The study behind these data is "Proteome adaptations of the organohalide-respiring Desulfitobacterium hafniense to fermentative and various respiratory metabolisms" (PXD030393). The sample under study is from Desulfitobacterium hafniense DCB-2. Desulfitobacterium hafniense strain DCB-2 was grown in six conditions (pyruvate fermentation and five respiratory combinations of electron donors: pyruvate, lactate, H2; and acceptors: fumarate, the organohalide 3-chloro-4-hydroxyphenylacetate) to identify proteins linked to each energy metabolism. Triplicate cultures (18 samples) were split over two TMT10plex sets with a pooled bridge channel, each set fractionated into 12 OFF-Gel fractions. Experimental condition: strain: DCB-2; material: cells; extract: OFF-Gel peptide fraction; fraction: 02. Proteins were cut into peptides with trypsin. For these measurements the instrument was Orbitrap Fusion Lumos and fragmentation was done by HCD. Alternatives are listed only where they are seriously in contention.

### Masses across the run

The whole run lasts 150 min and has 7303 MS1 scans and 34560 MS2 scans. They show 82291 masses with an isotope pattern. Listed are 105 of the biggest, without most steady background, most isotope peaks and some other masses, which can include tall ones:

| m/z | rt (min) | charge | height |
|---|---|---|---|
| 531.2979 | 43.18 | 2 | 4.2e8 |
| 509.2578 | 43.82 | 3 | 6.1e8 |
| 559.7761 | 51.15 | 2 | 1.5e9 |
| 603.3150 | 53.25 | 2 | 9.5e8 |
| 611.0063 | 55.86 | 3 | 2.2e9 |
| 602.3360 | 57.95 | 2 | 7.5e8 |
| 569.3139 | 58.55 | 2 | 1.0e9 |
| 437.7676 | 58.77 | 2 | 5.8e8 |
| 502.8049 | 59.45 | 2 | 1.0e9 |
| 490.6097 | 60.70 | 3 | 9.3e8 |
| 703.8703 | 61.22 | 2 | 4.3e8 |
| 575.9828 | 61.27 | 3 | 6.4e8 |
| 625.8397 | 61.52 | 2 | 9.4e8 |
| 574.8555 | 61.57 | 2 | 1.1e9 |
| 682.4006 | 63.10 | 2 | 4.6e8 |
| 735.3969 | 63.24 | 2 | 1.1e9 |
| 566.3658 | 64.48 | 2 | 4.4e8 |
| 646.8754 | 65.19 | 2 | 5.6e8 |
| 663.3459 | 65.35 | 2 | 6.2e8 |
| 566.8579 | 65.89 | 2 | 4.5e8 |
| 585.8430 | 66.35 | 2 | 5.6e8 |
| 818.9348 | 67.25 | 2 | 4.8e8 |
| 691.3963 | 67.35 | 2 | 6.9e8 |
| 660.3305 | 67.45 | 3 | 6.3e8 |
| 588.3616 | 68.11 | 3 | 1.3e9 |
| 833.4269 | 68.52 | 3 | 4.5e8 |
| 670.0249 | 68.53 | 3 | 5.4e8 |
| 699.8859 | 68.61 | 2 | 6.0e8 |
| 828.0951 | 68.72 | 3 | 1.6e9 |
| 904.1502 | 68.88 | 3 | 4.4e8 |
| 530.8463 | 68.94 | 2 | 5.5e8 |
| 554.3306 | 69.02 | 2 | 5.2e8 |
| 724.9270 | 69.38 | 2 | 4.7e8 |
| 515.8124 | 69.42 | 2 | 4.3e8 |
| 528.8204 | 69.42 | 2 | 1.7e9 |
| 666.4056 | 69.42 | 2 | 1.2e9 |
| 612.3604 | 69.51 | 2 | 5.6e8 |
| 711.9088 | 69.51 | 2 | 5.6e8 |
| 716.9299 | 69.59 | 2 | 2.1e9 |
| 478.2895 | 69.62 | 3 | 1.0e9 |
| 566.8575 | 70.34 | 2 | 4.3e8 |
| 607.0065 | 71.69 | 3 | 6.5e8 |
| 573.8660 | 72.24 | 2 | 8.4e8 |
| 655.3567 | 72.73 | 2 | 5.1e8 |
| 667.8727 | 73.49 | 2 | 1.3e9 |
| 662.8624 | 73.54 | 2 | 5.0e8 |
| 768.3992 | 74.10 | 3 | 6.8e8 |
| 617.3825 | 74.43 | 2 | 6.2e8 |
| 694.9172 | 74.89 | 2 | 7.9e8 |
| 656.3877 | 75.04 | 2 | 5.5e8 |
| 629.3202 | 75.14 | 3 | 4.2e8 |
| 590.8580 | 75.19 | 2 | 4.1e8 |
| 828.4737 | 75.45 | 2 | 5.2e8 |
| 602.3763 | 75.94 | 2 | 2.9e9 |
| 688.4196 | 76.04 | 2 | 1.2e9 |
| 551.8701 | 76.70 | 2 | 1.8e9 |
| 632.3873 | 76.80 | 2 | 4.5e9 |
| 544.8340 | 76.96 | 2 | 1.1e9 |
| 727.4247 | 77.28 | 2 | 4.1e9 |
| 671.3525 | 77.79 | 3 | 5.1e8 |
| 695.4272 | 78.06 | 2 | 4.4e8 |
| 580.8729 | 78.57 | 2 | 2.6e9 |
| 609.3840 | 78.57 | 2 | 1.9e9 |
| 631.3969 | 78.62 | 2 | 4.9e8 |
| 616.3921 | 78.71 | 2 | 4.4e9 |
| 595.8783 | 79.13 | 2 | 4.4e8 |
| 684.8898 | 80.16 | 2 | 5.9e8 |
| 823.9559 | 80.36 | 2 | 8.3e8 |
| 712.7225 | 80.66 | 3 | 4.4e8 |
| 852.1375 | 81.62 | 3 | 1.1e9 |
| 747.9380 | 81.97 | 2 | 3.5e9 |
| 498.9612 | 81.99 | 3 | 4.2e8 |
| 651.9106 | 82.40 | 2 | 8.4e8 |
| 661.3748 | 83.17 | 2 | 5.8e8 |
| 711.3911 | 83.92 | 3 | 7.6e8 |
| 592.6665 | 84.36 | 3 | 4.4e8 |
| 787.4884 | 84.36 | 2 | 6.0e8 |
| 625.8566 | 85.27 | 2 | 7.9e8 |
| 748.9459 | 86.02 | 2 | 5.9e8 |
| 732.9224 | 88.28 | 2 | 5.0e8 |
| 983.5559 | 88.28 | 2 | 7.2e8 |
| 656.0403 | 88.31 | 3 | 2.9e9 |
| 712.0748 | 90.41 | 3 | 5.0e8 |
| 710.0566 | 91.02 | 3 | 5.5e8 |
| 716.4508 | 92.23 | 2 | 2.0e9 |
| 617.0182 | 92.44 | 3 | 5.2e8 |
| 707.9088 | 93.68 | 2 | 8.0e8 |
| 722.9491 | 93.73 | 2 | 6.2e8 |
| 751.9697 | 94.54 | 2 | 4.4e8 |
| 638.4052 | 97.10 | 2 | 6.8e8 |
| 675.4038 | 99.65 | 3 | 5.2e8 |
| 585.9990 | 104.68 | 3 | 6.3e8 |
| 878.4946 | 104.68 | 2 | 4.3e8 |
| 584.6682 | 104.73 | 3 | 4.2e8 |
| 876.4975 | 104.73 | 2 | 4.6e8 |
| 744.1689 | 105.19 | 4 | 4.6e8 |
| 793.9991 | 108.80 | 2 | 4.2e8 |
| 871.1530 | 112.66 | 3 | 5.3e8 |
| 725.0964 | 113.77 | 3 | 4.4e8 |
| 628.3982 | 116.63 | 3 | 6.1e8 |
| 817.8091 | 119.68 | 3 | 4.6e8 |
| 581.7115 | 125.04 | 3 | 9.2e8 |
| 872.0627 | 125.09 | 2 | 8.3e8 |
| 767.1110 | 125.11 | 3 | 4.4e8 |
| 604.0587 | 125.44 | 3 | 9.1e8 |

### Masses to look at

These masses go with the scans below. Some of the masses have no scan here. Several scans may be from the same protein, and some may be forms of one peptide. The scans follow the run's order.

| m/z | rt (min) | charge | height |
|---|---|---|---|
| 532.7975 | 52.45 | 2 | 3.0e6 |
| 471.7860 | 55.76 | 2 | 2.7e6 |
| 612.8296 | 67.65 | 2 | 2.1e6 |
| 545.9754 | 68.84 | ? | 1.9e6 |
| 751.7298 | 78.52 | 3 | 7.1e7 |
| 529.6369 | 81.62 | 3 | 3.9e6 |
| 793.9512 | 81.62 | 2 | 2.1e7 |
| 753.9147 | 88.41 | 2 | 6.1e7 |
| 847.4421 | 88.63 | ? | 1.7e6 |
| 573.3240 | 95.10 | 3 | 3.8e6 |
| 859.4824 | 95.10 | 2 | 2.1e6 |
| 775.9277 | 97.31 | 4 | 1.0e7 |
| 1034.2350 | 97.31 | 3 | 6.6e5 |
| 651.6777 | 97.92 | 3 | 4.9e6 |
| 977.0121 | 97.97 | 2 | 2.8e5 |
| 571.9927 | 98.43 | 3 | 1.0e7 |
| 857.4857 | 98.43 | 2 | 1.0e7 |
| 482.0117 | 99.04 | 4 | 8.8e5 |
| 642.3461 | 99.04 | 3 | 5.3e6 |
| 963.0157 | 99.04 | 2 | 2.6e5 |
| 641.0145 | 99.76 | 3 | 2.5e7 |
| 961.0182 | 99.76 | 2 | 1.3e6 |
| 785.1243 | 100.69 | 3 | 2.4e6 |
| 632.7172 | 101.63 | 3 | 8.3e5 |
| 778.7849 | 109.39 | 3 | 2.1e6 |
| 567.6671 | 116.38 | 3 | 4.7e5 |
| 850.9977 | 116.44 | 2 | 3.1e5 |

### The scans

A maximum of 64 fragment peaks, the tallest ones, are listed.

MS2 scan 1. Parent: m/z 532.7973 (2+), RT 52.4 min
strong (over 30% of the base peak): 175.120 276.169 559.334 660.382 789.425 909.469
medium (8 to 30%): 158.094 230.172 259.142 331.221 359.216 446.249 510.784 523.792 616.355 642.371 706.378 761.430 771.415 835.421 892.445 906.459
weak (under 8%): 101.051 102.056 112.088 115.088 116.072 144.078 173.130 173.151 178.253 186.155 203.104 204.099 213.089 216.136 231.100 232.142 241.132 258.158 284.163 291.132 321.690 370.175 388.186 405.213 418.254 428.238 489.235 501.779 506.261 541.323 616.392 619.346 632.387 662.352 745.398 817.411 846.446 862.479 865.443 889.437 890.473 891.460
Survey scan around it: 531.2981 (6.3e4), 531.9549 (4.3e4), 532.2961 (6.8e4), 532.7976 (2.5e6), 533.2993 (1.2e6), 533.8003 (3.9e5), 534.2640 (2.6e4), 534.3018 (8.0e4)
Ranking:
  [TMT6plex]-ESLTETR	0.99
From: Trigger factor domain protein (Dhaf_0699, B8FVX7)
Peaks accounted for:
102.06 → imm(E)
112.09 → imm(R-NH3)
158.09 → y1-NH3
175.12 → y1
203.10 → int TE-CO
213.09 → int TE-H2O
230.17 → cleaved tag
231.10 → int TE
258.16 → y2-H2O
259.14 → y2-NH3
276.17 → y2
331.22 → a1
359.22 → b1
388.19 → y3-NH3
405.21 → y3
418.25 → a2
428.24 → b2-H2O
446.25 → b2
489.24 → y4-NH3
506.26 → y4
523.79 → p-H2O++
541.32 → b3-H2O
559.33 → b3
619.35 → y5
632.39 → a4
642.37 → b4-H2O
660.38 → b4
706.38 → y6
761.43 → a5
771.42 → b5-H2O
789.43 → b5
862.48 → a6
890.47 → b6

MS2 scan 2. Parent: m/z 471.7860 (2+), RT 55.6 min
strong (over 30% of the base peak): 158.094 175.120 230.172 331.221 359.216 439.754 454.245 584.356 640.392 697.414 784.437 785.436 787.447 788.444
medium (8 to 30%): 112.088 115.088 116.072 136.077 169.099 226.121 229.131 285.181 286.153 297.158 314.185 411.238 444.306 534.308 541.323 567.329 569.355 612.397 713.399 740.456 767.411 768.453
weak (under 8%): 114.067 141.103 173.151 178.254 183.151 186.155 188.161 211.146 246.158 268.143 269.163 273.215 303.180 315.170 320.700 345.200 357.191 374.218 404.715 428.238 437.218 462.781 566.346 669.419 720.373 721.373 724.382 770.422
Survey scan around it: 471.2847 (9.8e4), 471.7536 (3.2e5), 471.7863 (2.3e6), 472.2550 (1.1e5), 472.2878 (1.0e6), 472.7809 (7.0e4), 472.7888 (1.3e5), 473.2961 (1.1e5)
Ranking:
  [TMT6plex]-ELPAGAR	0.55
From: Methionine--tRNA ligase (metG, B8FY31), if the peptide is right
Peaks accounted for:
112.09 → imm(R-NH3)
141.10 → int PA-CO
158.09 → y1-NH3
169.10 → int PA
175.12 → y1
183.15 → int LP-CO
211.15 → int LP
226.12 → int PAG
229.13 → y2-NH3
230.17 → cleaved tag
246.16 → y2
286.15 → y3-NH3
297.16 → int PAGA
303.18 → y3
331.22 → a1
357.19 → y4-NH3
359.22 → b1
374.22 → y4
444.31 → a2
454.25 → y5-NH3
462.78 → p-H2O++
567.33 → y6-NH3
569.36 → b3
584.36 → y6
612.40 → a4
640.39 → b4
669.42 → a5
697.41 → b5
740.46 → a6
768.45 → b6

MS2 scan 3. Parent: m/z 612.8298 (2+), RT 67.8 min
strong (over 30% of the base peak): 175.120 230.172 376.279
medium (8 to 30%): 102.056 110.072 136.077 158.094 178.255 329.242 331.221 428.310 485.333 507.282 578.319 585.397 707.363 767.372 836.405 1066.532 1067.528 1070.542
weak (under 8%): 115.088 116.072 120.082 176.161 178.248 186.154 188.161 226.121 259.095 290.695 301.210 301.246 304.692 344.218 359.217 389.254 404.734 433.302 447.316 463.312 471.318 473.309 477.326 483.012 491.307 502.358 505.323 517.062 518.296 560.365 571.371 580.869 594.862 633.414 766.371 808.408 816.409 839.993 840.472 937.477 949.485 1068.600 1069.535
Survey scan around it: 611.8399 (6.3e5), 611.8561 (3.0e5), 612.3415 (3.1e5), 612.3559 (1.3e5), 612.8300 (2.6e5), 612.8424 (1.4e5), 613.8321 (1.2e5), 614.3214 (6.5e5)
Ranking:
  [TMT6plex]-NYAEELTR	0.99
From: Transcriptional regulator, LysR family (Dhaf_0573, B8FUZ3)
Peaks accounted for:
102.06 → imm(E)
136.08 → imm(Y)
158.09 → y1-NH3
175.12 → y1
230.17 → cleaved tag
344.22 → b1
389.25 → y3
507.28 → b2
518.30 → y4
578.32 → b3
707.36 → b4
808.41 → a5
836.41 → b5
949.49 → b6

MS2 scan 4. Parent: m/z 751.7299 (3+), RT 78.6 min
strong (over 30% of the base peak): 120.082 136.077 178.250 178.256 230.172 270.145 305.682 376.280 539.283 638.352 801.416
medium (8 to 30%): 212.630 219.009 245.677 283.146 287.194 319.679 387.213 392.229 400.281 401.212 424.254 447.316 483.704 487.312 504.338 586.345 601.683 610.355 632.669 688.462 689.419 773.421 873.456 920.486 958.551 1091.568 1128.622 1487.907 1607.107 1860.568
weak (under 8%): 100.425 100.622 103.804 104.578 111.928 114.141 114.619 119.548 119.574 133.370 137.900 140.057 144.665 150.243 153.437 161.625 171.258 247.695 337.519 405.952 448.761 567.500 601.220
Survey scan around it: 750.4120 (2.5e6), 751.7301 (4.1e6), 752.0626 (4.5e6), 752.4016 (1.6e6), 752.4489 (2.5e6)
Ranking:
  [TMT6plex]-GHDVYFLTGTDENAQK[TMT6plex]	0.99
From: Methionine--tRNA ligase (metG, B8FY31)
Peaks accounted for:
120.08 → imm(F)
136.08 → imm(Y)
212.63 → b2++
230.17 → cleaved tag
270.15 → b3++
287.19 → b1
319.68 → b4++
376.28 → y1
401.21 → b5++
424.25 → b2
487.31 → y2-NH3
504.34 → y2
539.28 → b3
610.36 → a4
638.35 → b4
689.42 → y4
773.42 → a5
801.42 → b5
1091.57 → y8

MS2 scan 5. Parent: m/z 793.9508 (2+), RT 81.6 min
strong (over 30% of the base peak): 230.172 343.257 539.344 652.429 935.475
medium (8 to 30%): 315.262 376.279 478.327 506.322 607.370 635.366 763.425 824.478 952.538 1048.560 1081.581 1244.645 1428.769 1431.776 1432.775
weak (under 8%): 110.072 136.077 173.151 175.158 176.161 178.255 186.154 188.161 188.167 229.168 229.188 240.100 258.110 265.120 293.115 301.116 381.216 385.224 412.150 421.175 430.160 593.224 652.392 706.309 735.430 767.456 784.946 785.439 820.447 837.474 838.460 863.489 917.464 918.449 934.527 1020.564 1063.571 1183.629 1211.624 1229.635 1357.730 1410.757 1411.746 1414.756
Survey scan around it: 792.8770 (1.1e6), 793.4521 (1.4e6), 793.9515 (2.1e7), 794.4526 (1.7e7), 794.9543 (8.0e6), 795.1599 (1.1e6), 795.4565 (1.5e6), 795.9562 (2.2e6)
Ranking:
  [TMT6plex]-LYEQGDIYK[TMT6plex]	0.99
From: Methionine--tRNA ligase (metG, B8FY31)
Peaks accounted for:
136.08 → imm(Y)
230.17 → cleaved tag
240.10 → int EQ-H2O
258.11 → int EQ
265.12 → int YE-CO
293.12 → int YE
301.12 → int QGD
315.26 → a1
343.26 → b1
376.28 → y1
421.18 → int YEQ
430.16 → int EQGD
478.33 → a2
506.32 → b2
539.34 → y2
607.37 → a3
635.37 → b3
652.43 → y3
735.43 → a4
763.43 → b4
767.46 → y4
784.95 → p-H2O++
785.44 → p-NH3++
820.45 → b5
824.48 → y5
917.46 → b6-H2O
918.45 → b6-NH3
934.53 → y6-H2O
935.48 → b6
952.54 → y6
1020.56 → a7
1048.56 → b7
1063.57 → y7-H2O
1081.58 → y7
1183.63 → a8
1211.62 → b8
1244.65 → y8

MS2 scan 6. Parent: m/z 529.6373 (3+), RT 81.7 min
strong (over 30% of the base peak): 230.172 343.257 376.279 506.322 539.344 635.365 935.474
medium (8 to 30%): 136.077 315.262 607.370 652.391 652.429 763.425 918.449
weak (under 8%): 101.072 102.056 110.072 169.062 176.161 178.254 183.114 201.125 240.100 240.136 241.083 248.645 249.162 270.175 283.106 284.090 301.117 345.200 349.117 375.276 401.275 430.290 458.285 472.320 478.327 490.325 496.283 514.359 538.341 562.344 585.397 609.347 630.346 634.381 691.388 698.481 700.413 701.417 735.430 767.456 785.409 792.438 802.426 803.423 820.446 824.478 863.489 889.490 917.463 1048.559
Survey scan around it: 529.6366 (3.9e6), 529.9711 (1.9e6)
Same neutral mass as scan 5, in a different charge state and at about the same time. The peaks in common include scan 5's b5, b6, b7, y1, y2, y3, y4 and y5.
Ranking:
  [TMT6plex]-LYEQGDIYK[TMT6plex]	0.99
From: Methionine--tRNA ligase (metG, B8FY31)
Peaks accounted for:
101.07 → imm(Q)
102.06 → imm(E)
136.08 → imm(Y)
230.17 → cleaved tag
270.18 → y2++
301.12 → int QGD
315.26 → a1
343.26 → b1
376.28 → y1
478.33 → a2
506.32 → b2
539.34 → y2
607.37 → a3
635.37 → b3
652.43 → y3
735.43 → a4
763.43 → b4
767.46 → y4
803.42 → b5-NH3
820.45 → b5
824.48 → y5
917.46 → b6-H2O
918.45 → b6-NH3
935.47 → b6
1048.56 → b7

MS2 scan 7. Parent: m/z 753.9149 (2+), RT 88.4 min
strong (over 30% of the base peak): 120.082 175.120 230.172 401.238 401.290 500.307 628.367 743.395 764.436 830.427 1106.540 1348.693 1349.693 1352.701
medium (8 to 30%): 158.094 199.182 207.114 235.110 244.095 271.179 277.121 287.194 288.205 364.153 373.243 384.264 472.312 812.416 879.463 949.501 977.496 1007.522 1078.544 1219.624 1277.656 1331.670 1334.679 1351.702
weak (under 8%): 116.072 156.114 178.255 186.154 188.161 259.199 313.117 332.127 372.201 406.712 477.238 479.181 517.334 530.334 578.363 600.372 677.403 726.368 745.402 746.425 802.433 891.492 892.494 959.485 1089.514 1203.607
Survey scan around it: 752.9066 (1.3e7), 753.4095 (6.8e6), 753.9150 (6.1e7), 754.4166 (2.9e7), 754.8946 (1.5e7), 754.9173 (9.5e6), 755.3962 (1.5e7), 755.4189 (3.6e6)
Ranking:
  [TMT6plex]-GNVQDSFELIR	0.99
From: Methionine--tRNA ligase (metG, B8FY31)
Peaks accounted for:
120.08 → imm(F)
158.09 → y1-NH3
175.12 → y1
207.11 → int SF-CO
230.17 → cleaved tag
235.11 → int SF
244.10 → int QD
259.20 → a1
271.18 → y2-NH3
277.12 → int FE
287.19 → b1
288.21 → y2
364.15 → int SFE
373.24 → a2
384.26 → y3-NH3
401.24 → b2
401.29 → y3
472.31 → a3
477.24 → int SFEL
479.18 → int DSFE
500.31 → b3
530.33 → y4
600.37 → a4
628.37 → b4
677.40 → y5
726.37 → b5-NH3
743.40 → b5
745.40 → p-NH3++
746.43 → y6-H2O
764.44 → y6
802.43 → a6
812.42 → b6-H2O
830.43 → b6
879.46 → y7
949.50 → a7
959.49 → b7-H2O
977.50 → b7
1007.52 → y8
1078.54 → a8
1089.51 → b8-NH3
1106.54 → b8
1203.61 → y10-NH3
1219.62 → b9

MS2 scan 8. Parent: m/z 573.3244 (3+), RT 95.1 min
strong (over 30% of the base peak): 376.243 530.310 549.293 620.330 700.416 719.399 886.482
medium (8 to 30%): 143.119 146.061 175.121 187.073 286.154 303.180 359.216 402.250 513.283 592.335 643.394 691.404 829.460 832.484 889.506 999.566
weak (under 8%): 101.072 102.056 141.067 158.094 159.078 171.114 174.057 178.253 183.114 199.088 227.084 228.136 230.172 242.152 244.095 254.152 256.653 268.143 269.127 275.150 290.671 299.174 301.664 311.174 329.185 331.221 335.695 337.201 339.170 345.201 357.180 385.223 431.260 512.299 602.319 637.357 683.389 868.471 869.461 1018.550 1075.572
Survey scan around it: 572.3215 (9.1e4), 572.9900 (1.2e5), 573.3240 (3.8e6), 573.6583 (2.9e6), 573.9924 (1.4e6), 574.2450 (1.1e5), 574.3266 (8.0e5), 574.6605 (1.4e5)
Ranking:
  [TMT6plex]-EW[Trp->Kynurenin]AVLGEGIQVQR	0.90
From: Methionine--tRNA ligase (metG, B8FY31)
Peaks accounted for:
101.07 → imm(Q)
102.06 → imm(E)
143.12 → int AV-CO
158.09 → y1-NH3
159.08 → int GE-CO
171.11 → int AV
175.12 → y1
187.07 → int GE
228.14 → int QV
230.17 → cleaved tag
242.15 → int IQ
244.10 → int GEG
286.15 → y2-NH3
299.17 → int GIQ
303.18 → y2
331.22 → a1
357.18 → int LGEG
359.22 → b1
385.22 → y3-NH3
402.25 → y3
512.30 → y4-H2O
513.28 → y4-NH3
530.31 → y4
549.29 → b2
592.34 → a3
602.32 → b3-H2O
620.33 → b3
643.39 → y5
683.39 → y6-NH3
691.40 → a4
700.42 → y6
719.40 → b4
829.46 → y7
832.48 → b5
868.47 → y8-H2O
869.46 → y8-NH3
886.48 → y8
889.51 → b6
999.57 → y9
1018.55 → b7
1075.57 → b8

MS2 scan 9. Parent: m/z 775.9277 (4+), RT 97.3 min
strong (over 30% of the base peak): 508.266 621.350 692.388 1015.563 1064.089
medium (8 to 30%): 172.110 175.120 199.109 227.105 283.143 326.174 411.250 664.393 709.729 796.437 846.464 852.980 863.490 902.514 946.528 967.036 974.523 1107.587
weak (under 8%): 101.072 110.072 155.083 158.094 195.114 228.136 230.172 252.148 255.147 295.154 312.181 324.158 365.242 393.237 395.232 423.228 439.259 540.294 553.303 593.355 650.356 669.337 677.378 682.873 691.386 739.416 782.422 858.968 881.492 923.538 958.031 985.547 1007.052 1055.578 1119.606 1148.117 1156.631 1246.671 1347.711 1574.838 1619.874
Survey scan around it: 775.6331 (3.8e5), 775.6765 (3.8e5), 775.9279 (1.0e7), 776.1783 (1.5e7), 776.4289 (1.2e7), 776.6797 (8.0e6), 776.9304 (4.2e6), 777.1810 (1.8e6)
Ranking:
  [TMT6plex]-YDLAPGQPPEVLNITRPEVIEEVHR	0.99
From: Homocysteine S-methyltransferase (Dhaf_0839, B8FX16)
Peaks accounted for:
101.07 → imm(Q)
110.07 → imm(H)
155.08 → int PG
158.09 → y1-NH3
175.12 → y1
195.11 → int PP
199.11 → int PE-CO
227.11 → int PE
228.14 → int LN
230.17 → cleaved tag
283.14 → int PGQ
295.15 → y2-NH3
312.18 → y2
324.16 → int PPE
326.17 → int PEV
365.24 → a1
393.24 → b1
411.25 → y3
423.23 → int PPEV
439.26 → int PEVL
508.27 → b2
540.29 → y4
553.30 → int PEVLN
593.36 → a3
621.35 → b3
650.36 → int PPEVLN
664.39 → a4
669.34 → y5
677.38 → y17+++
682.87 → y11++
692.39 → b4
709.73 → y18+++
739.42 → y12++
782.42 → y6
796.44 → y13++
846.46 → b6
852.98 → y14++
881.49 → y7
902.51 → y15++
946.53 → a7
958.03 → y16-H2O++
967.04 → y16++
974.52 → b7
1007.05 → y17-NH3++
1015.56 → y17++
1055.58 → y18-NH3++
1064.09 → y18++
1107.59 → y9
1119.61 → y19-NH3++
1148.12 → y20-NH3++
1156.63 → y20++
1246.67 → y10-NH3
1347.71 → y11-NH3
1574.84 → y13-NH3

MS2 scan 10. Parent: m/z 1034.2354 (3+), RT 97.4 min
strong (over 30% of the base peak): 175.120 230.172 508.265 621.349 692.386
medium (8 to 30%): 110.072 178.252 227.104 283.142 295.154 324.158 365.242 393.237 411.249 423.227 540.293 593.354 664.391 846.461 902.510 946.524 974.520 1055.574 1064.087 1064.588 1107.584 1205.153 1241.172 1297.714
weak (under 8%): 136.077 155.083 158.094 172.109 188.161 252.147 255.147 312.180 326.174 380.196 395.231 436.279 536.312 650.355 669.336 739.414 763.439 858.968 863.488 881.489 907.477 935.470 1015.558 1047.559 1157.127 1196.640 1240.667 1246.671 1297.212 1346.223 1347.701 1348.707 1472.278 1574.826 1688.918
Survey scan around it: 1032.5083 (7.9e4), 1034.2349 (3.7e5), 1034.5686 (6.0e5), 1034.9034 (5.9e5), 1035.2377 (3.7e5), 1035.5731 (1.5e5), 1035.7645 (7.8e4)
Same neutral mass as scan 9, at another charge and at about the same time. Shared peaks include that scan's y4, y5, y7, y9, y12++, y15++, y17++ and y18++.
Ranking:
  [TMT6plex]-YDLAPGQPPEVLNITRPEVIEEVHR	0.99
From: Homocysteine S-methyltransferase (Dhaf_0839, B8FX16)
Peaks accounted for:
110.07 → imm(H)
136.08 → imm(Y)
155.08 → int PG
158.09 → y1-NH3
175.12 → y1
227.10 → int PE
230.17 → cleaved tag
283.14 → int PGQ
295.15 → y2-NH3
312.18 → y2
324.16 → int PPE
326.17 → int PEV
365.24 → a1
380.20 → int PGQP
393.24 → b1
411.25 → y3
423.23 → int PPEV
508.27 → b2
536.31 → int PPEVL
540.29 → y4
593.35 → a3
621.35 → b3
650.36 → int PPEVLN
664.39 → a4
669.34 → y5
692.39 → b4
739.41 → y12++
846.46 → b6
863.49 → y7-H2O
881.49 → y7
902.51 → y15++
946.52 → a7
974.52 → b7
1015.56 → y17++
1055.57 → y18-NH3++
1064.09 → y18++
1064.59 → y18++ M+1
1107.58 → y9
1196.64 → y21-NH3++
1205.15 → y21++
1240.67 → y22++
1241.17 → y22++ M+1
1246.67 → y10-NH3
1297.21 → y23++
1297.71 → y23++ M+1
1346.22 → y24-NH3++
1347.70 → y11-NH3
1348.71 → y11-NH3 M+1
1574.83 → y13-NH3

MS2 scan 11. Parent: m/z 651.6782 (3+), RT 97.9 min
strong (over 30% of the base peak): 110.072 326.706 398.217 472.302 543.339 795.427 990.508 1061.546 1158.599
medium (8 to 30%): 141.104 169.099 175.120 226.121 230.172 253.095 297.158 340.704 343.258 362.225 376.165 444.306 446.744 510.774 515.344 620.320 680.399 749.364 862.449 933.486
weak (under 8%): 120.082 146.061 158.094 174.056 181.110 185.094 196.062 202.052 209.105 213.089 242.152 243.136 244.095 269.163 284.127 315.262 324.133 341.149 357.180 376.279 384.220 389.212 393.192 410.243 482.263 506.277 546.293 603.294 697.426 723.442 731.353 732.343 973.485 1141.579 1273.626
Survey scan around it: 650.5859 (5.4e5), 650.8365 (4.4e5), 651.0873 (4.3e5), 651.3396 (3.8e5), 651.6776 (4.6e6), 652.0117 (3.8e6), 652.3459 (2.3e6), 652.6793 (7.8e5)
Ranking:
  [TMT6plex]-LEAHDPAGALENLW[Dioxidation]R	0.90
From: Methionine--tRNA ligase (metG, B8FY31)
Peaks accounted for:
110.07 → imm(H)
141.10 → int PA-CO
158.09 → y1-NH3
169.10 → int PA
175.12 → y1
181.11 → int AH-CO
185.09 → int DP-CO
209.11 → int AH
213.09 → int DP
226.12 → int PAG
230.17 → cleaved tag
242.15 → int GAL
243.14 → int LE
244.10 → int EN
253.10 → int HD
284.13 → int DPA
297.16 → int PAGA
315.26 → a1
324.13 → int AHD
340.70 → b4++
341.15 → int DPAG
343.26 → b1
357.18 → int LEN
376.17 → y2-NH3
389.21 → b5-H2O++
393.19 → y2
398.22 → b5++
410.24 → int PAGAL
444.31 → a2
446.74 → b6++
472.30 → b2
482.26 → b7++
506.28 → y3
510.77 → b8++
515.34 → a3
543.34 → b3
546.29 → b9++
603.29 → y4-NH3
620.32 → y4
680.40 → b4
731.35 → y5-H2O
732.34 → y5-NH3
749.36 → y5
795.43 → b5
862.45 → y6
933.49 → y7
973.49 → y8-NH3
990.51 → y8
1061.55 → y9
1141.58 → y10-NH3
1158.60 → y10
1273.63 → y11

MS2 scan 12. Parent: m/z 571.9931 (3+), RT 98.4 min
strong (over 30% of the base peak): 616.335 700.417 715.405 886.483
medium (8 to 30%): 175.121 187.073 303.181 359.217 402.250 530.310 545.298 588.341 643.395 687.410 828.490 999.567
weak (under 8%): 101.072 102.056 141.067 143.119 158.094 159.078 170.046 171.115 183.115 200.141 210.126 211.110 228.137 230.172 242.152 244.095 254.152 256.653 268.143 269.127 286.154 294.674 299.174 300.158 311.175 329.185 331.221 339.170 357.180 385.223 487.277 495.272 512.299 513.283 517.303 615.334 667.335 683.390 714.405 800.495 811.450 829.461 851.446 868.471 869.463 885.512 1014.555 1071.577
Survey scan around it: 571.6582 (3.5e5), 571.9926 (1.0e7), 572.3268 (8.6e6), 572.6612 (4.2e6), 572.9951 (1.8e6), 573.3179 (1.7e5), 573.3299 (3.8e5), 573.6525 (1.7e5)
Relative to scan 8, this peptide measures about 3.99 Da lighter. The peaks in common include scan 8's y2, y3, y4, y5, y6, y7, y8 and y9. Shifted by that mass: scan 8's b2 to 545.30, b3 to 616.34, b4 to 715.41, b5 to 828.49, b6 to 885.51.
Ranking:
  [TMT6plex]-EWAVLGEGIQVQR	0.99
From: Methionine--tRNA ligase (metG, B8FY31)
Peaks accounted for:
101.07 → imm(Q)
102.06 → imm(E)
143.12 → int AV-CO
158.09 → y1-NH3
159.08 → int GE-CO
171.12 → int AV
175.12 → y1
187.07 → int GE
200.14 → int QV-CO
228.14 → int QV
230.17 → cleaved tag
242.15 → int IQ
244.10 → int GEG
286.15 → y2-NH3
299.17 → int GIQ
300.16 → int LGE
303.18 → y2
331.22 → a1
357.18 → int LGEG
359.22 → b1
385.22 → y3-NH3
402.25 → y3
512.30 → y4-H2O
513.28 → y4-NH3
517.30 → a2
530.31 → y4
545.30 → b2
588.34 → a3
616.34 → b3
643.40 → y5
683.39 → y6-NH3
687.41 → a4
700.42 → y6
715.41 → b4
800.50 → a5
811.45 → y7-H2O
828.49 → b5
829.46 → y7
868.47 → y8-H2O
869.46 → y8-NH3
885.51 → b6
886.48 → y8
999.57 → y9
1014.56 → b7
1071.58 → b8

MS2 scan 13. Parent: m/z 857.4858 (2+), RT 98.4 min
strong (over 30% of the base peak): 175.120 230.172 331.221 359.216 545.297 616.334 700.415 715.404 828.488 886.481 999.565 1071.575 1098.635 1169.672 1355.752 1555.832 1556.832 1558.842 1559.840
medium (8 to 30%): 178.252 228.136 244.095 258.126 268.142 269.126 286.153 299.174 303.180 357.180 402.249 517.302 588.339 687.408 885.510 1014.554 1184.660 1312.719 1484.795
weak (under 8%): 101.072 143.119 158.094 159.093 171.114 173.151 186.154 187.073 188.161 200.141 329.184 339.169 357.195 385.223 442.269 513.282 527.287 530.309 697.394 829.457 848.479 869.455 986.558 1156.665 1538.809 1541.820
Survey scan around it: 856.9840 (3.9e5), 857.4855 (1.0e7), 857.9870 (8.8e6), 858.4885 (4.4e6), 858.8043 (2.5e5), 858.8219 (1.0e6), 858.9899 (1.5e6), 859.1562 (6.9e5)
The same neutral mass as scan 12, at another charge and at about the same time. The peaks in common include that scan's y1, y2, y3, y4, y6, y7, y8 and y9.
Ranking:
  [TMT6plex]-EWAVLGEGIQVQR	0.99
From: Methionine--tRNA ligase (metG, B8FY31)
Peaks accounted for:
101.07 → imm(Q)
143.12 → int AV-CO
158.09 → y1-NH3
159.09 → imm(W)
171.11 → int AV
175.12 → y1
187.07 → int GE
200.14 → int QV-CO
228.14 → int QV
230.17 → cleaved tag
244.10 → int GEG
258.13 → int WA
286.15 → y2-NH3
299.17 → int GIQ
303.18 → y2
331.22 → a1
357.18 → int LGEG
357.20 → int WAV
359.22 → b1
385.22 → y3-NH3
402.25 → y3
513.28 → y4-NH3
517.30 → a2
527.29 → b2-H2O
530.31 → y4
545.30 → b2
588.34 → a3
616.33 → b3
687.41 → a4
697.39 → b4-H2O
700.42 → y6
715.40 → b4
828.49 → b5
829.46 → y7
848.48 → p-H2O++
869.46 → y8-NH3
885.51 → b6
886.48 → y8
986.56 → a7
999.57 → y9
1014.55 → b7
1071.58 → b8
1098.64 → y10
1156.67 → a9
1169.67 → y11
1184.66 → b9
1312.72 → b10
1355.75 → y12

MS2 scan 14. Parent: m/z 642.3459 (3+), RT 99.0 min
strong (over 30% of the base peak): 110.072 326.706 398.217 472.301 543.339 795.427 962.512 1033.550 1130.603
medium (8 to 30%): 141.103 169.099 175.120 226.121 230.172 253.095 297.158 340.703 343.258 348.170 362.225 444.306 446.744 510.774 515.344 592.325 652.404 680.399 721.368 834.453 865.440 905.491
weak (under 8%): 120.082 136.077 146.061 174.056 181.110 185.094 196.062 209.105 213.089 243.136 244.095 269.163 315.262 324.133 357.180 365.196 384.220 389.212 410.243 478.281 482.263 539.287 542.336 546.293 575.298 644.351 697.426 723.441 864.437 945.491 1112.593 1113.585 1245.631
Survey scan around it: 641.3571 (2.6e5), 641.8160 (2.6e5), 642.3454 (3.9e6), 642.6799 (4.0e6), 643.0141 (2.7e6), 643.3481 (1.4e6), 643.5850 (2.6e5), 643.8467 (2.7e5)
Relative to scan 11, this peptide measures about 28.00 Da lighter. The peaks in common include that scan's b4++, b5, b5++, b6++, b7++, b8++, b9++ and y1. Moved by the same mass: that scan's y2 to 365.20, y3 to 478.28, y4 to 592.33, y5 to 721.37, y6 to 834.45.
Ranking:
  [TMT6plex]-LEAHDPAGALENLW[Trp->Kynurenin]R	0.90
From: Methionine--tRNA ligase (metG, B8FY31)
Peaks accounted for:
110.07 → imm(H)
141.10 → int PA-CO
169.10 → int PA
175.12 → y1
181.11 → int AH-CO
185.09 → int DP-CO
209.11 → int AH
213.09 → int DP
226.12 → int PAG
230.17 → cleaved tag
243.14 → int LE
244.10 → int EN
253.10 → int HD
297.16 → int PAGA
315.26 → a1
324.13 → int AHD
340.70 → b4++
343.26 → b1
348.17 → y2-NH3
357.18 → int LEN
365.20 → y2
389.21 → b5-H2O++
398.22 → b5++
410.24 → int PAGAL
444.31 → a2
446.74 → b6++
472.30 → b2
478.28 → y3
482.26 → b7++
510.77 → b8++
515.34 → a3
539.29 → int PAGALE
543.34 → b3
546.29 → b9++
575.30 → y4-NH3
592.33 → y4
652.40 → a4
680.40 → b4
721.37 → y5
795.43 → b5
834.45 → y6
905.49 → y7
962.51 → y8
1033.55 → y9
1112.59 → y10-H2O
1113.59 → y10-NH3
1130.60 → y10
1245.63 → y11

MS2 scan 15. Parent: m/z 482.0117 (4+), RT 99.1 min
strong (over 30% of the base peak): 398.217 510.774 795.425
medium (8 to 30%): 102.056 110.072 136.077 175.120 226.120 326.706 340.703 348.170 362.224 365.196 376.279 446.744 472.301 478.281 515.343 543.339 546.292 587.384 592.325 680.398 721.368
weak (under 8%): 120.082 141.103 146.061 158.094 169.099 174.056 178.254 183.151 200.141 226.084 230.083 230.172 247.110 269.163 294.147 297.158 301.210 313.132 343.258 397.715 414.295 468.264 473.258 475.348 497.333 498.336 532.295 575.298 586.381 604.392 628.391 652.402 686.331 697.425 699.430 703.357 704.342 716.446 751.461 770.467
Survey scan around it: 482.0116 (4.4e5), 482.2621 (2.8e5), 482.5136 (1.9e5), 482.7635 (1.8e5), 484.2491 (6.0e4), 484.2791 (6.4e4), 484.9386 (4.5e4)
Same neutral mass as scan 14, in a different charge state and at about the same time. Shared peaks include that scan's b6++, b8++, b9++, y1, y2, y3, y4 and y5.
Ranking:
  [TMT6plex]-LEAHDPAGALENLW[Trp->Kynurenin]R	0.90
From: Methionine--tRNA ligase (metG, B8FY31)
Peaks accounted for:
102.06 → imm(E)
110.07 → imm(H)
141.10 → int PA-CO
158.09 → y1-NH3
169.10 → int PA
175.12 → y1
226.12 → int PAG
230.17 → cleaved tag
297.16 → int PAGA
340.70 → b4++
343.26 → b1
348.17 → y2-NH3
365.20 → y2
398.22 → b5++
446.74 → b6++
472.30 → b2
473.26 → b7-H2O++
478.28 → y3
510.77 → b8++
515.34 → a3
543.34 → b3
546.29 → b9++
575.30 → y4-NH3
592.33 → y4
652.40 → a4
680.40 → b4
703.36 → y5-H2O
704.34 → y5-NH3
721.37 → y5
795.43 → b5

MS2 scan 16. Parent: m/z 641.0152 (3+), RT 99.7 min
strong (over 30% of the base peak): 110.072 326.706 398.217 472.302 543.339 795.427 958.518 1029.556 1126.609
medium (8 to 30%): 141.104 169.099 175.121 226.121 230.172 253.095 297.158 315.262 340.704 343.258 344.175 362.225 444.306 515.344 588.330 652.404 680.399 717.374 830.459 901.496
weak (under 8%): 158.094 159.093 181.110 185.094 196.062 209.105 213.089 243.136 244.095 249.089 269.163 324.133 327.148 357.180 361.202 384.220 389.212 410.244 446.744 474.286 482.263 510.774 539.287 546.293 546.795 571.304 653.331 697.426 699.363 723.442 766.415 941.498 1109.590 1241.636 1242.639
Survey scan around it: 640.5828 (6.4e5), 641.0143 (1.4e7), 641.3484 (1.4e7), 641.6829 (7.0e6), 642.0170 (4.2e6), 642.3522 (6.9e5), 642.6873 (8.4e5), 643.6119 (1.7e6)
Against scan 14, the neutral mass is about 3.99 Da lighter. Recurring here: that scan's b4++, b5, b5++, b6++, b7++, b8++, b9++ and y1. Shifted by that mass: scan 14's y2 to 361.20, y3 to 474.29, y4 to 588.33, y5 to 717.37, y6 to 830.46.
Ranking:
  [TMT6plex]-LEAHDPAGALENLWR	0.99
From: Methionine--tRNA ligase (metG, B8FY31)
Peaks accounted for:
110.07 → imm(H)
141.10 → int PA-CO
158.09 → y1-NH3
159.09 → imm(W)
169.10 → int PA
175.12 → y1
181.11 → int AH-CO
185.09 → int DP-CO
209.11 → int AH
213.09 → int DP
226.12 → int PAG
230.17 → cleaved tag
243.14 → int LE
244.10 → int EN
253.10 → int HD
297.16 → int PAGA
315.26 → a1
324.13 → int AHD
340.70 → b4++
343.26 → b1
344.18 → y2-NH3
357.18 → int LEN
361.20 → y2
389.21 → b5-H2O++
398.22 → b5++
410.24 → int PAGAL
444.31 → a2
446.74 → b6++
472.30 → b2
474.29 → y3
482.26 → b7++
510.77 → b8++
515.34 → a3
539.29 → int PAGALE
543.34 → b3
546.29 → b9++
546.80 → b9++ M+1
571.30 → y4-NH3
588.33 → y4
652.40 → a4
680.40 → b4
699.36 → y5-H2O
717.37 → y5
795.43 → b5
830.46 → y6
901.50 → y7
941.50 → y8-NH3
958.52 → y8
1029.56 → y9
1109.59 → y10-NH3
1126.61 → y10
1241.64 → y11
1242.64 → y11 M+1

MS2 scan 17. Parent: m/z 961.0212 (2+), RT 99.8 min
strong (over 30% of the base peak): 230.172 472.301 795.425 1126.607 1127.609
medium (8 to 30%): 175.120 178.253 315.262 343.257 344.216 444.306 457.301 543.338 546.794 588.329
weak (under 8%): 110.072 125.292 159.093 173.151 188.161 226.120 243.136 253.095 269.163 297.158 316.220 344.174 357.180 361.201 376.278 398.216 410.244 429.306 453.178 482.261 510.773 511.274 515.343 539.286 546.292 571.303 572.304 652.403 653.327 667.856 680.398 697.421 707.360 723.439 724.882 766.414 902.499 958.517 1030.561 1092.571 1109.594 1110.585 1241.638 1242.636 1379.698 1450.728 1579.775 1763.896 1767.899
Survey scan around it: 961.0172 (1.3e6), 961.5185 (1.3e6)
Same neutral mass as scan 16, at another charge and at about the same time. Shared peaks include scan 16's b8++, b9++, y1, y2, y4, y8, y10 and y11.
Ranking:
  [TMT6plex]-LEAHDPAGALENLWR	0.99
From: Methionine--tRNA ligase (metG, B8FY31)
Peaks accounted for:
110.07 → imm(H)
159.09 → imm(W)
175.12 → y1
226.12 → int PAG
230.17 → cleaved tag
243.14 → int LE
253.10 → int HD
297.16 → int PAGA
315.26 → a1
343.26 → b1
344.17 → y2-NH3
357.18 → int LEN
361.20 → y2
410.24 → int PAGAL
444.31 → a2
453.18 → int EAHD
472.30 → b2
482.26 → b7++
510.77 → b8++
511.27 → b8++ M+1
515.34 → a3
539.29 → int PAGALE
543.34 → b3
546.29 → b9++
546.79 → b9++ M+1
571.30 → y4-NH3
588.33 → y4
652.40 → a4
680.40 → b4
795.43 → b5
958.52 → y8
1126.61 → y10
1241.64 → y11

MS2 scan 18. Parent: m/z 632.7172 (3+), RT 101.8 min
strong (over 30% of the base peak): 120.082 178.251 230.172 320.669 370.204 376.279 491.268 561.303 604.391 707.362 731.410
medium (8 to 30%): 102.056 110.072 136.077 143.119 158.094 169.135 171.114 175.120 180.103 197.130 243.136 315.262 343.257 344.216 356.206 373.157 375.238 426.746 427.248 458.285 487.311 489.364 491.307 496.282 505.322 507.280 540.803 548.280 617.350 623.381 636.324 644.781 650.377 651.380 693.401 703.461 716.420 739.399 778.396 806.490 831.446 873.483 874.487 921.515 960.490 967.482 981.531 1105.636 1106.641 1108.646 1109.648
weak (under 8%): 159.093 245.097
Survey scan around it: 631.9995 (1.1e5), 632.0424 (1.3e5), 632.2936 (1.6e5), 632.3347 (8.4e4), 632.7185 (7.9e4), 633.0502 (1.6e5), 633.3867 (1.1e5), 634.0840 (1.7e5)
Ranking:
  [TMT6plex]-SHEGVLEVLVLDK[TMT6plex]	0.99
From: Methionine--tRNA ligase (metG, B8FY31)
Peaks accounted for:
102.06 → imm(E)
110.07 → imm(H)
230.17 → cleaved tag
320.67 → b4++
370.20 → b5++
376.28 → y1
426.75 → b6++
491.27 → b7++
491.31 → y2
540.80 → b8++
604.39 → y3
703.46 → y4
739.40 → b5
981.53 → b7

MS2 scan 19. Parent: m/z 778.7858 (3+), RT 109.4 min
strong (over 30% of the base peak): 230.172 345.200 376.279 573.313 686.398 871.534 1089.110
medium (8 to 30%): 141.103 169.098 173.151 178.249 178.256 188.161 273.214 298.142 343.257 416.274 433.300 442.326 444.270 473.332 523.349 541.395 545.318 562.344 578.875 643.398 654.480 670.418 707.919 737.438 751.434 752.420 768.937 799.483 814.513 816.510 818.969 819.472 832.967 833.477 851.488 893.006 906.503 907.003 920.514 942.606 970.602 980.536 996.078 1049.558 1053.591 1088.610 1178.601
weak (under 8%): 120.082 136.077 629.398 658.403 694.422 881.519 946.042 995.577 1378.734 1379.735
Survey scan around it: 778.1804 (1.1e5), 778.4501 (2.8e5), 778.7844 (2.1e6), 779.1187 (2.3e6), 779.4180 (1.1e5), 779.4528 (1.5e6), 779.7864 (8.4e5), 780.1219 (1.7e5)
Ranking:
  [TMT6plex]-DVELLK[TMT6plex]EESYFFK[TMT6plex]	0.99
From: Methionine--tRNA ligase (metG, B8FY31)
Peaks accounted for:
120.08 → imm(F)
136.08 → imm(Y)
230.17 → cleaved tag
345.20 → b1
376.28 → y1
416.27 → a2
444.27 → b2
523.35 → y2
545.32 → a3
573.31 → b3
578.88 → b6++
643.40 → b7++
658.40 → a4
670.42 → y3
686.40 → b4
707.92 → b8++
751.43 → b9++
799.48 → b5
832.97 → b10++
833.48 → y4
881.52 → y10++
906.50 → b11++
907.00 → b11++ M+1
920.51 → y5
946.04 → y11++
995.58 → y12++
996.08 → y12++ M+1
1049.56 → y6
1178.60 → y7

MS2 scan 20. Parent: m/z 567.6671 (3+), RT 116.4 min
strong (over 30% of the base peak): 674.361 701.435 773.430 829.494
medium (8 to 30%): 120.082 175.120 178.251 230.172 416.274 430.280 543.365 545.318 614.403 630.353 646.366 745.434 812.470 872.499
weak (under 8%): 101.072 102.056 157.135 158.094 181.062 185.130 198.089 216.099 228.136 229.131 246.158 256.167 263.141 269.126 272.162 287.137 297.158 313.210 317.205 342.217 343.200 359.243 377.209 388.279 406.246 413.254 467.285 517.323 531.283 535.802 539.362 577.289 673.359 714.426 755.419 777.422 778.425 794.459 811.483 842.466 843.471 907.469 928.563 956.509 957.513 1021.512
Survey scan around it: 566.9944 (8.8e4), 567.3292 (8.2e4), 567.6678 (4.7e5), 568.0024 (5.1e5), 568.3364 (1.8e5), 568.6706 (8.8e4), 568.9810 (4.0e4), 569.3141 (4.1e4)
Ranking:
  [TMT6plex]-SVEEVVQSAIAIAR	0.99
From: Homocysteine S-methyltransferase (Dhaf_0839, B8FX16)
Peaks accounted for:
101.07 → imm(Q)
102.06 → imm(E)
157.14 → int AI-CO
158.09 → y1-NH3
175.12 → y1
185.13 → int AI
198.09 → int QS-H2O
216.10 → int QS
228.14 → int VQ
229.13 → y2-NH3
230.17 → cleaved tag
246.16 → y2
256.17 → int AIA
269.13 → int QSA-H2O
272.16 → int SAI
287.14 → int QSA
317.21 → b1
342.22 → y3-NH3
343.20 → int SAIA
359.24 → y3
388.28 → a2
406.25 → y8-H2O++
413.25 → y4-NH3
416.27 → b2
430.28 → y4
517.32 → a3
543.37 → y5
545.32 → b3
614.40 → y6
646.37 → a4
674.36 → b4
701.44 → y7
745.43 → a5
755.42 → b5-H2O
773.43 → b5
811.48 → y8-H2O
812.47 → y8-NH3
829.49 → y8
872.50 → b6
928.56 → y9

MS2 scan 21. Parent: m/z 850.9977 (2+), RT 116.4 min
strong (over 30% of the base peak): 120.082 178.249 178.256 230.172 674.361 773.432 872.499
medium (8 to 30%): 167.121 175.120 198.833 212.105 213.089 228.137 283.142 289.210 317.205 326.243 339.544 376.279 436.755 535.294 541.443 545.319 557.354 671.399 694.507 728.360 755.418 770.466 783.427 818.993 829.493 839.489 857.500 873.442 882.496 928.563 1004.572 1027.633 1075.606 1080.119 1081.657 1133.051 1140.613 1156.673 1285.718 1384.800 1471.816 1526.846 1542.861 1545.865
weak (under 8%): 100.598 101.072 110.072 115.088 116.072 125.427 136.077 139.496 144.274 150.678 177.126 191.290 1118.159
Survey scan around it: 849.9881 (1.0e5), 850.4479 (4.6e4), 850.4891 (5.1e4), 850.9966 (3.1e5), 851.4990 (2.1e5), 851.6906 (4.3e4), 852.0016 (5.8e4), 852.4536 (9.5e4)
Same neutral mass as scan 20, in a different charge state and at about the same time. Recurring here: scan 20's b1, b3, b4, b5, b6, y1, y8 and y9.
Ranking:
  [TMT6plex]-SVEEVVQSAIAIAR	0.99
From: Homocysteine S-methyltransferase (Dhaf_0839, B8FX16)
Peaks accounted for:
101.07 → imm(Q)
175.12 → y1
230.17 → cleaved tag
289.21 → a1
317.21 → b1
545.32 → b3
674.36 → b4
755.42 → b5-H2O
773.43 → b5
829.49 → y8
872.50 → b6
928.56 → y9
1027.63 → y10
1140.61 → b9-H2O
1156.67 → y11
1285.72 → y12
1384.80 → y13

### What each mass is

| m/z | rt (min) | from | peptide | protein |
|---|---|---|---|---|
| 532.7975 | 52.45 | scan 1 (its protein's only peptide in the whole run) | [TMT6plex]-ESLTETR | Trigger factor domain protein (B8FVX7) (rests on one peptide) |
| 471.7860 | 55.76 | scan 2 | [TMT6plex]-ELPAGAR (uncertain) | metG, if the peptide is right |
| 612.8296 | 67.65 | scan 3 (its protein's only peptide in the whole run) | [TMT6plex]-NYAEELTR | Transcriptional regulator, LysR family (B8FUZ3) (rests on one peptide) |
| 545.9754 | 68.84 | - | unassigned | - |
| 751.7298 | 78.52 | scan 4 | [TMT6plex]-GHDVYFLTGTDENAQK[TMT6plex] | metG |
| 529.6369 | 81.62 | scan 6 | [TMT6plex]-LYEQGDIYK[TMT6plex] | metG |
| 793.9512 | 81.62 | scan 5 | [TMT6plex]-LYEQGDIYK[TMT6plex] | metG |
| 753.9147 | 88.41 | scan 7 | [TMT6plex]-GNVQDSFELIR | metG |
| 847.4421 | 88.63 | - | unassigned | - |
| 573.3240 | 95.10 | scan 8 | [TMT6plex]-EW[Trp->Kynurenin]AVLGEGIQVQR | metG |
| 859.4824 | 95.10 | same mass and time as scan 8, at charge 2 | [TMT6plex]-EW[Trp->Kynurenin]AVLGEGIQVQR | metG |
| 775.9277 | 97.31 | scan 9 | [TMT6plex]-YDLAPGQPPEVLNITRPEVIEEVHR | Homocysteine S-methyltransferase (B8FX16) |
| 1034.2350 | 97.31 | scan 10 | [TMT6plex]-YDLAPGQPPEVLNITRPEVIEEVHR | Homocysteine S-methyltransferase (B8FX16) |
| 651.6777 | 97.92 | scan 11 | [TMT6plex]-LEAHDPAGALENLW[Dioxidation]R | metG |
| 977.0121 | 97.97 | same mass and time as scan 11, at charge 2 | [TMT6plex]-LEAHDPAGALENLW[Dioxidation]R | metG |
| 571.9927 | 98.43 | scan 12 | [TMT6plex]-EWAVLGEGIQVQR | metG |
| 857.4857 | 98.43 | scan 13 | [TMT6plex]-EWAVLGEGIQVQR | metG |
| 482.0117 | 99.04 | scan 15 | [TMT6plex]-LEAHDPAGALENLW[Trp->Kynurenin]R | metG |
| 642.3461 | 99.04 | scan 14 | [TMT6plex]-LEAHDPAGALENLW[Trp->Kynurenin]R | metG |
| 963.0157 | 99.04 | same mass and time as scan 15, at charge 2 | [TMT6plex]-LEAHDPAGALENLW[Trp->Kynurenin]R | metG |
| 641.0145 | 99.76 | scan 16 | [TMT6plex]-LEAHDPAGALENLWR | metG |
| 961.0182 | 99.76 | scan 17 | [TMT6plex]-LEAHDPAGALENLWR | metG |
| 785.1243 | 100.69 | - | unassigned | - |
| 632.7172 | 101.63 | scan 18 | [TMT6plex]-SHEGVLEVLVLDK[TMT6plex] | metG |
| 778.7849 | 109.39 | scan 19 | [TMT6plex]-DVELLK[TMT6plex]EESYFFK[TMT6plex] | metG |
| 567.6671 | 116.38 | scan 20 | [TMT6plex]-SVEEVVQSAIAIAR | Homocysteine S-methyltransferase (B8FX16) |
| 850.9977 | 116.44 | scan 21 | [TMT6plex]-SVEEVVQSAIAIAR | Homocysteine S-methyltransferase (B8FX16) |

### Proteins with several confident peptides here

- Scans 4, 5, 6, 7, 8, 11, 12, 13, 14, 15, 16, 17, 18 and 19: 7 peptides of Methionine--tRNA ligase (metG, B8FY31). These scans cover residues 38-53, 109-117, 150-162, 301-311, 398-412, 486-498 and 626-638 of its 647 residues. Scan 2 may belong here too.
- Scans 9, 10, 20 and 21: 2 peptides of Homocysteine S-methyltransferase (Dhaf_0839, B8FX16). These scans cover residues 22-46 and 74-87 of its 285 residues.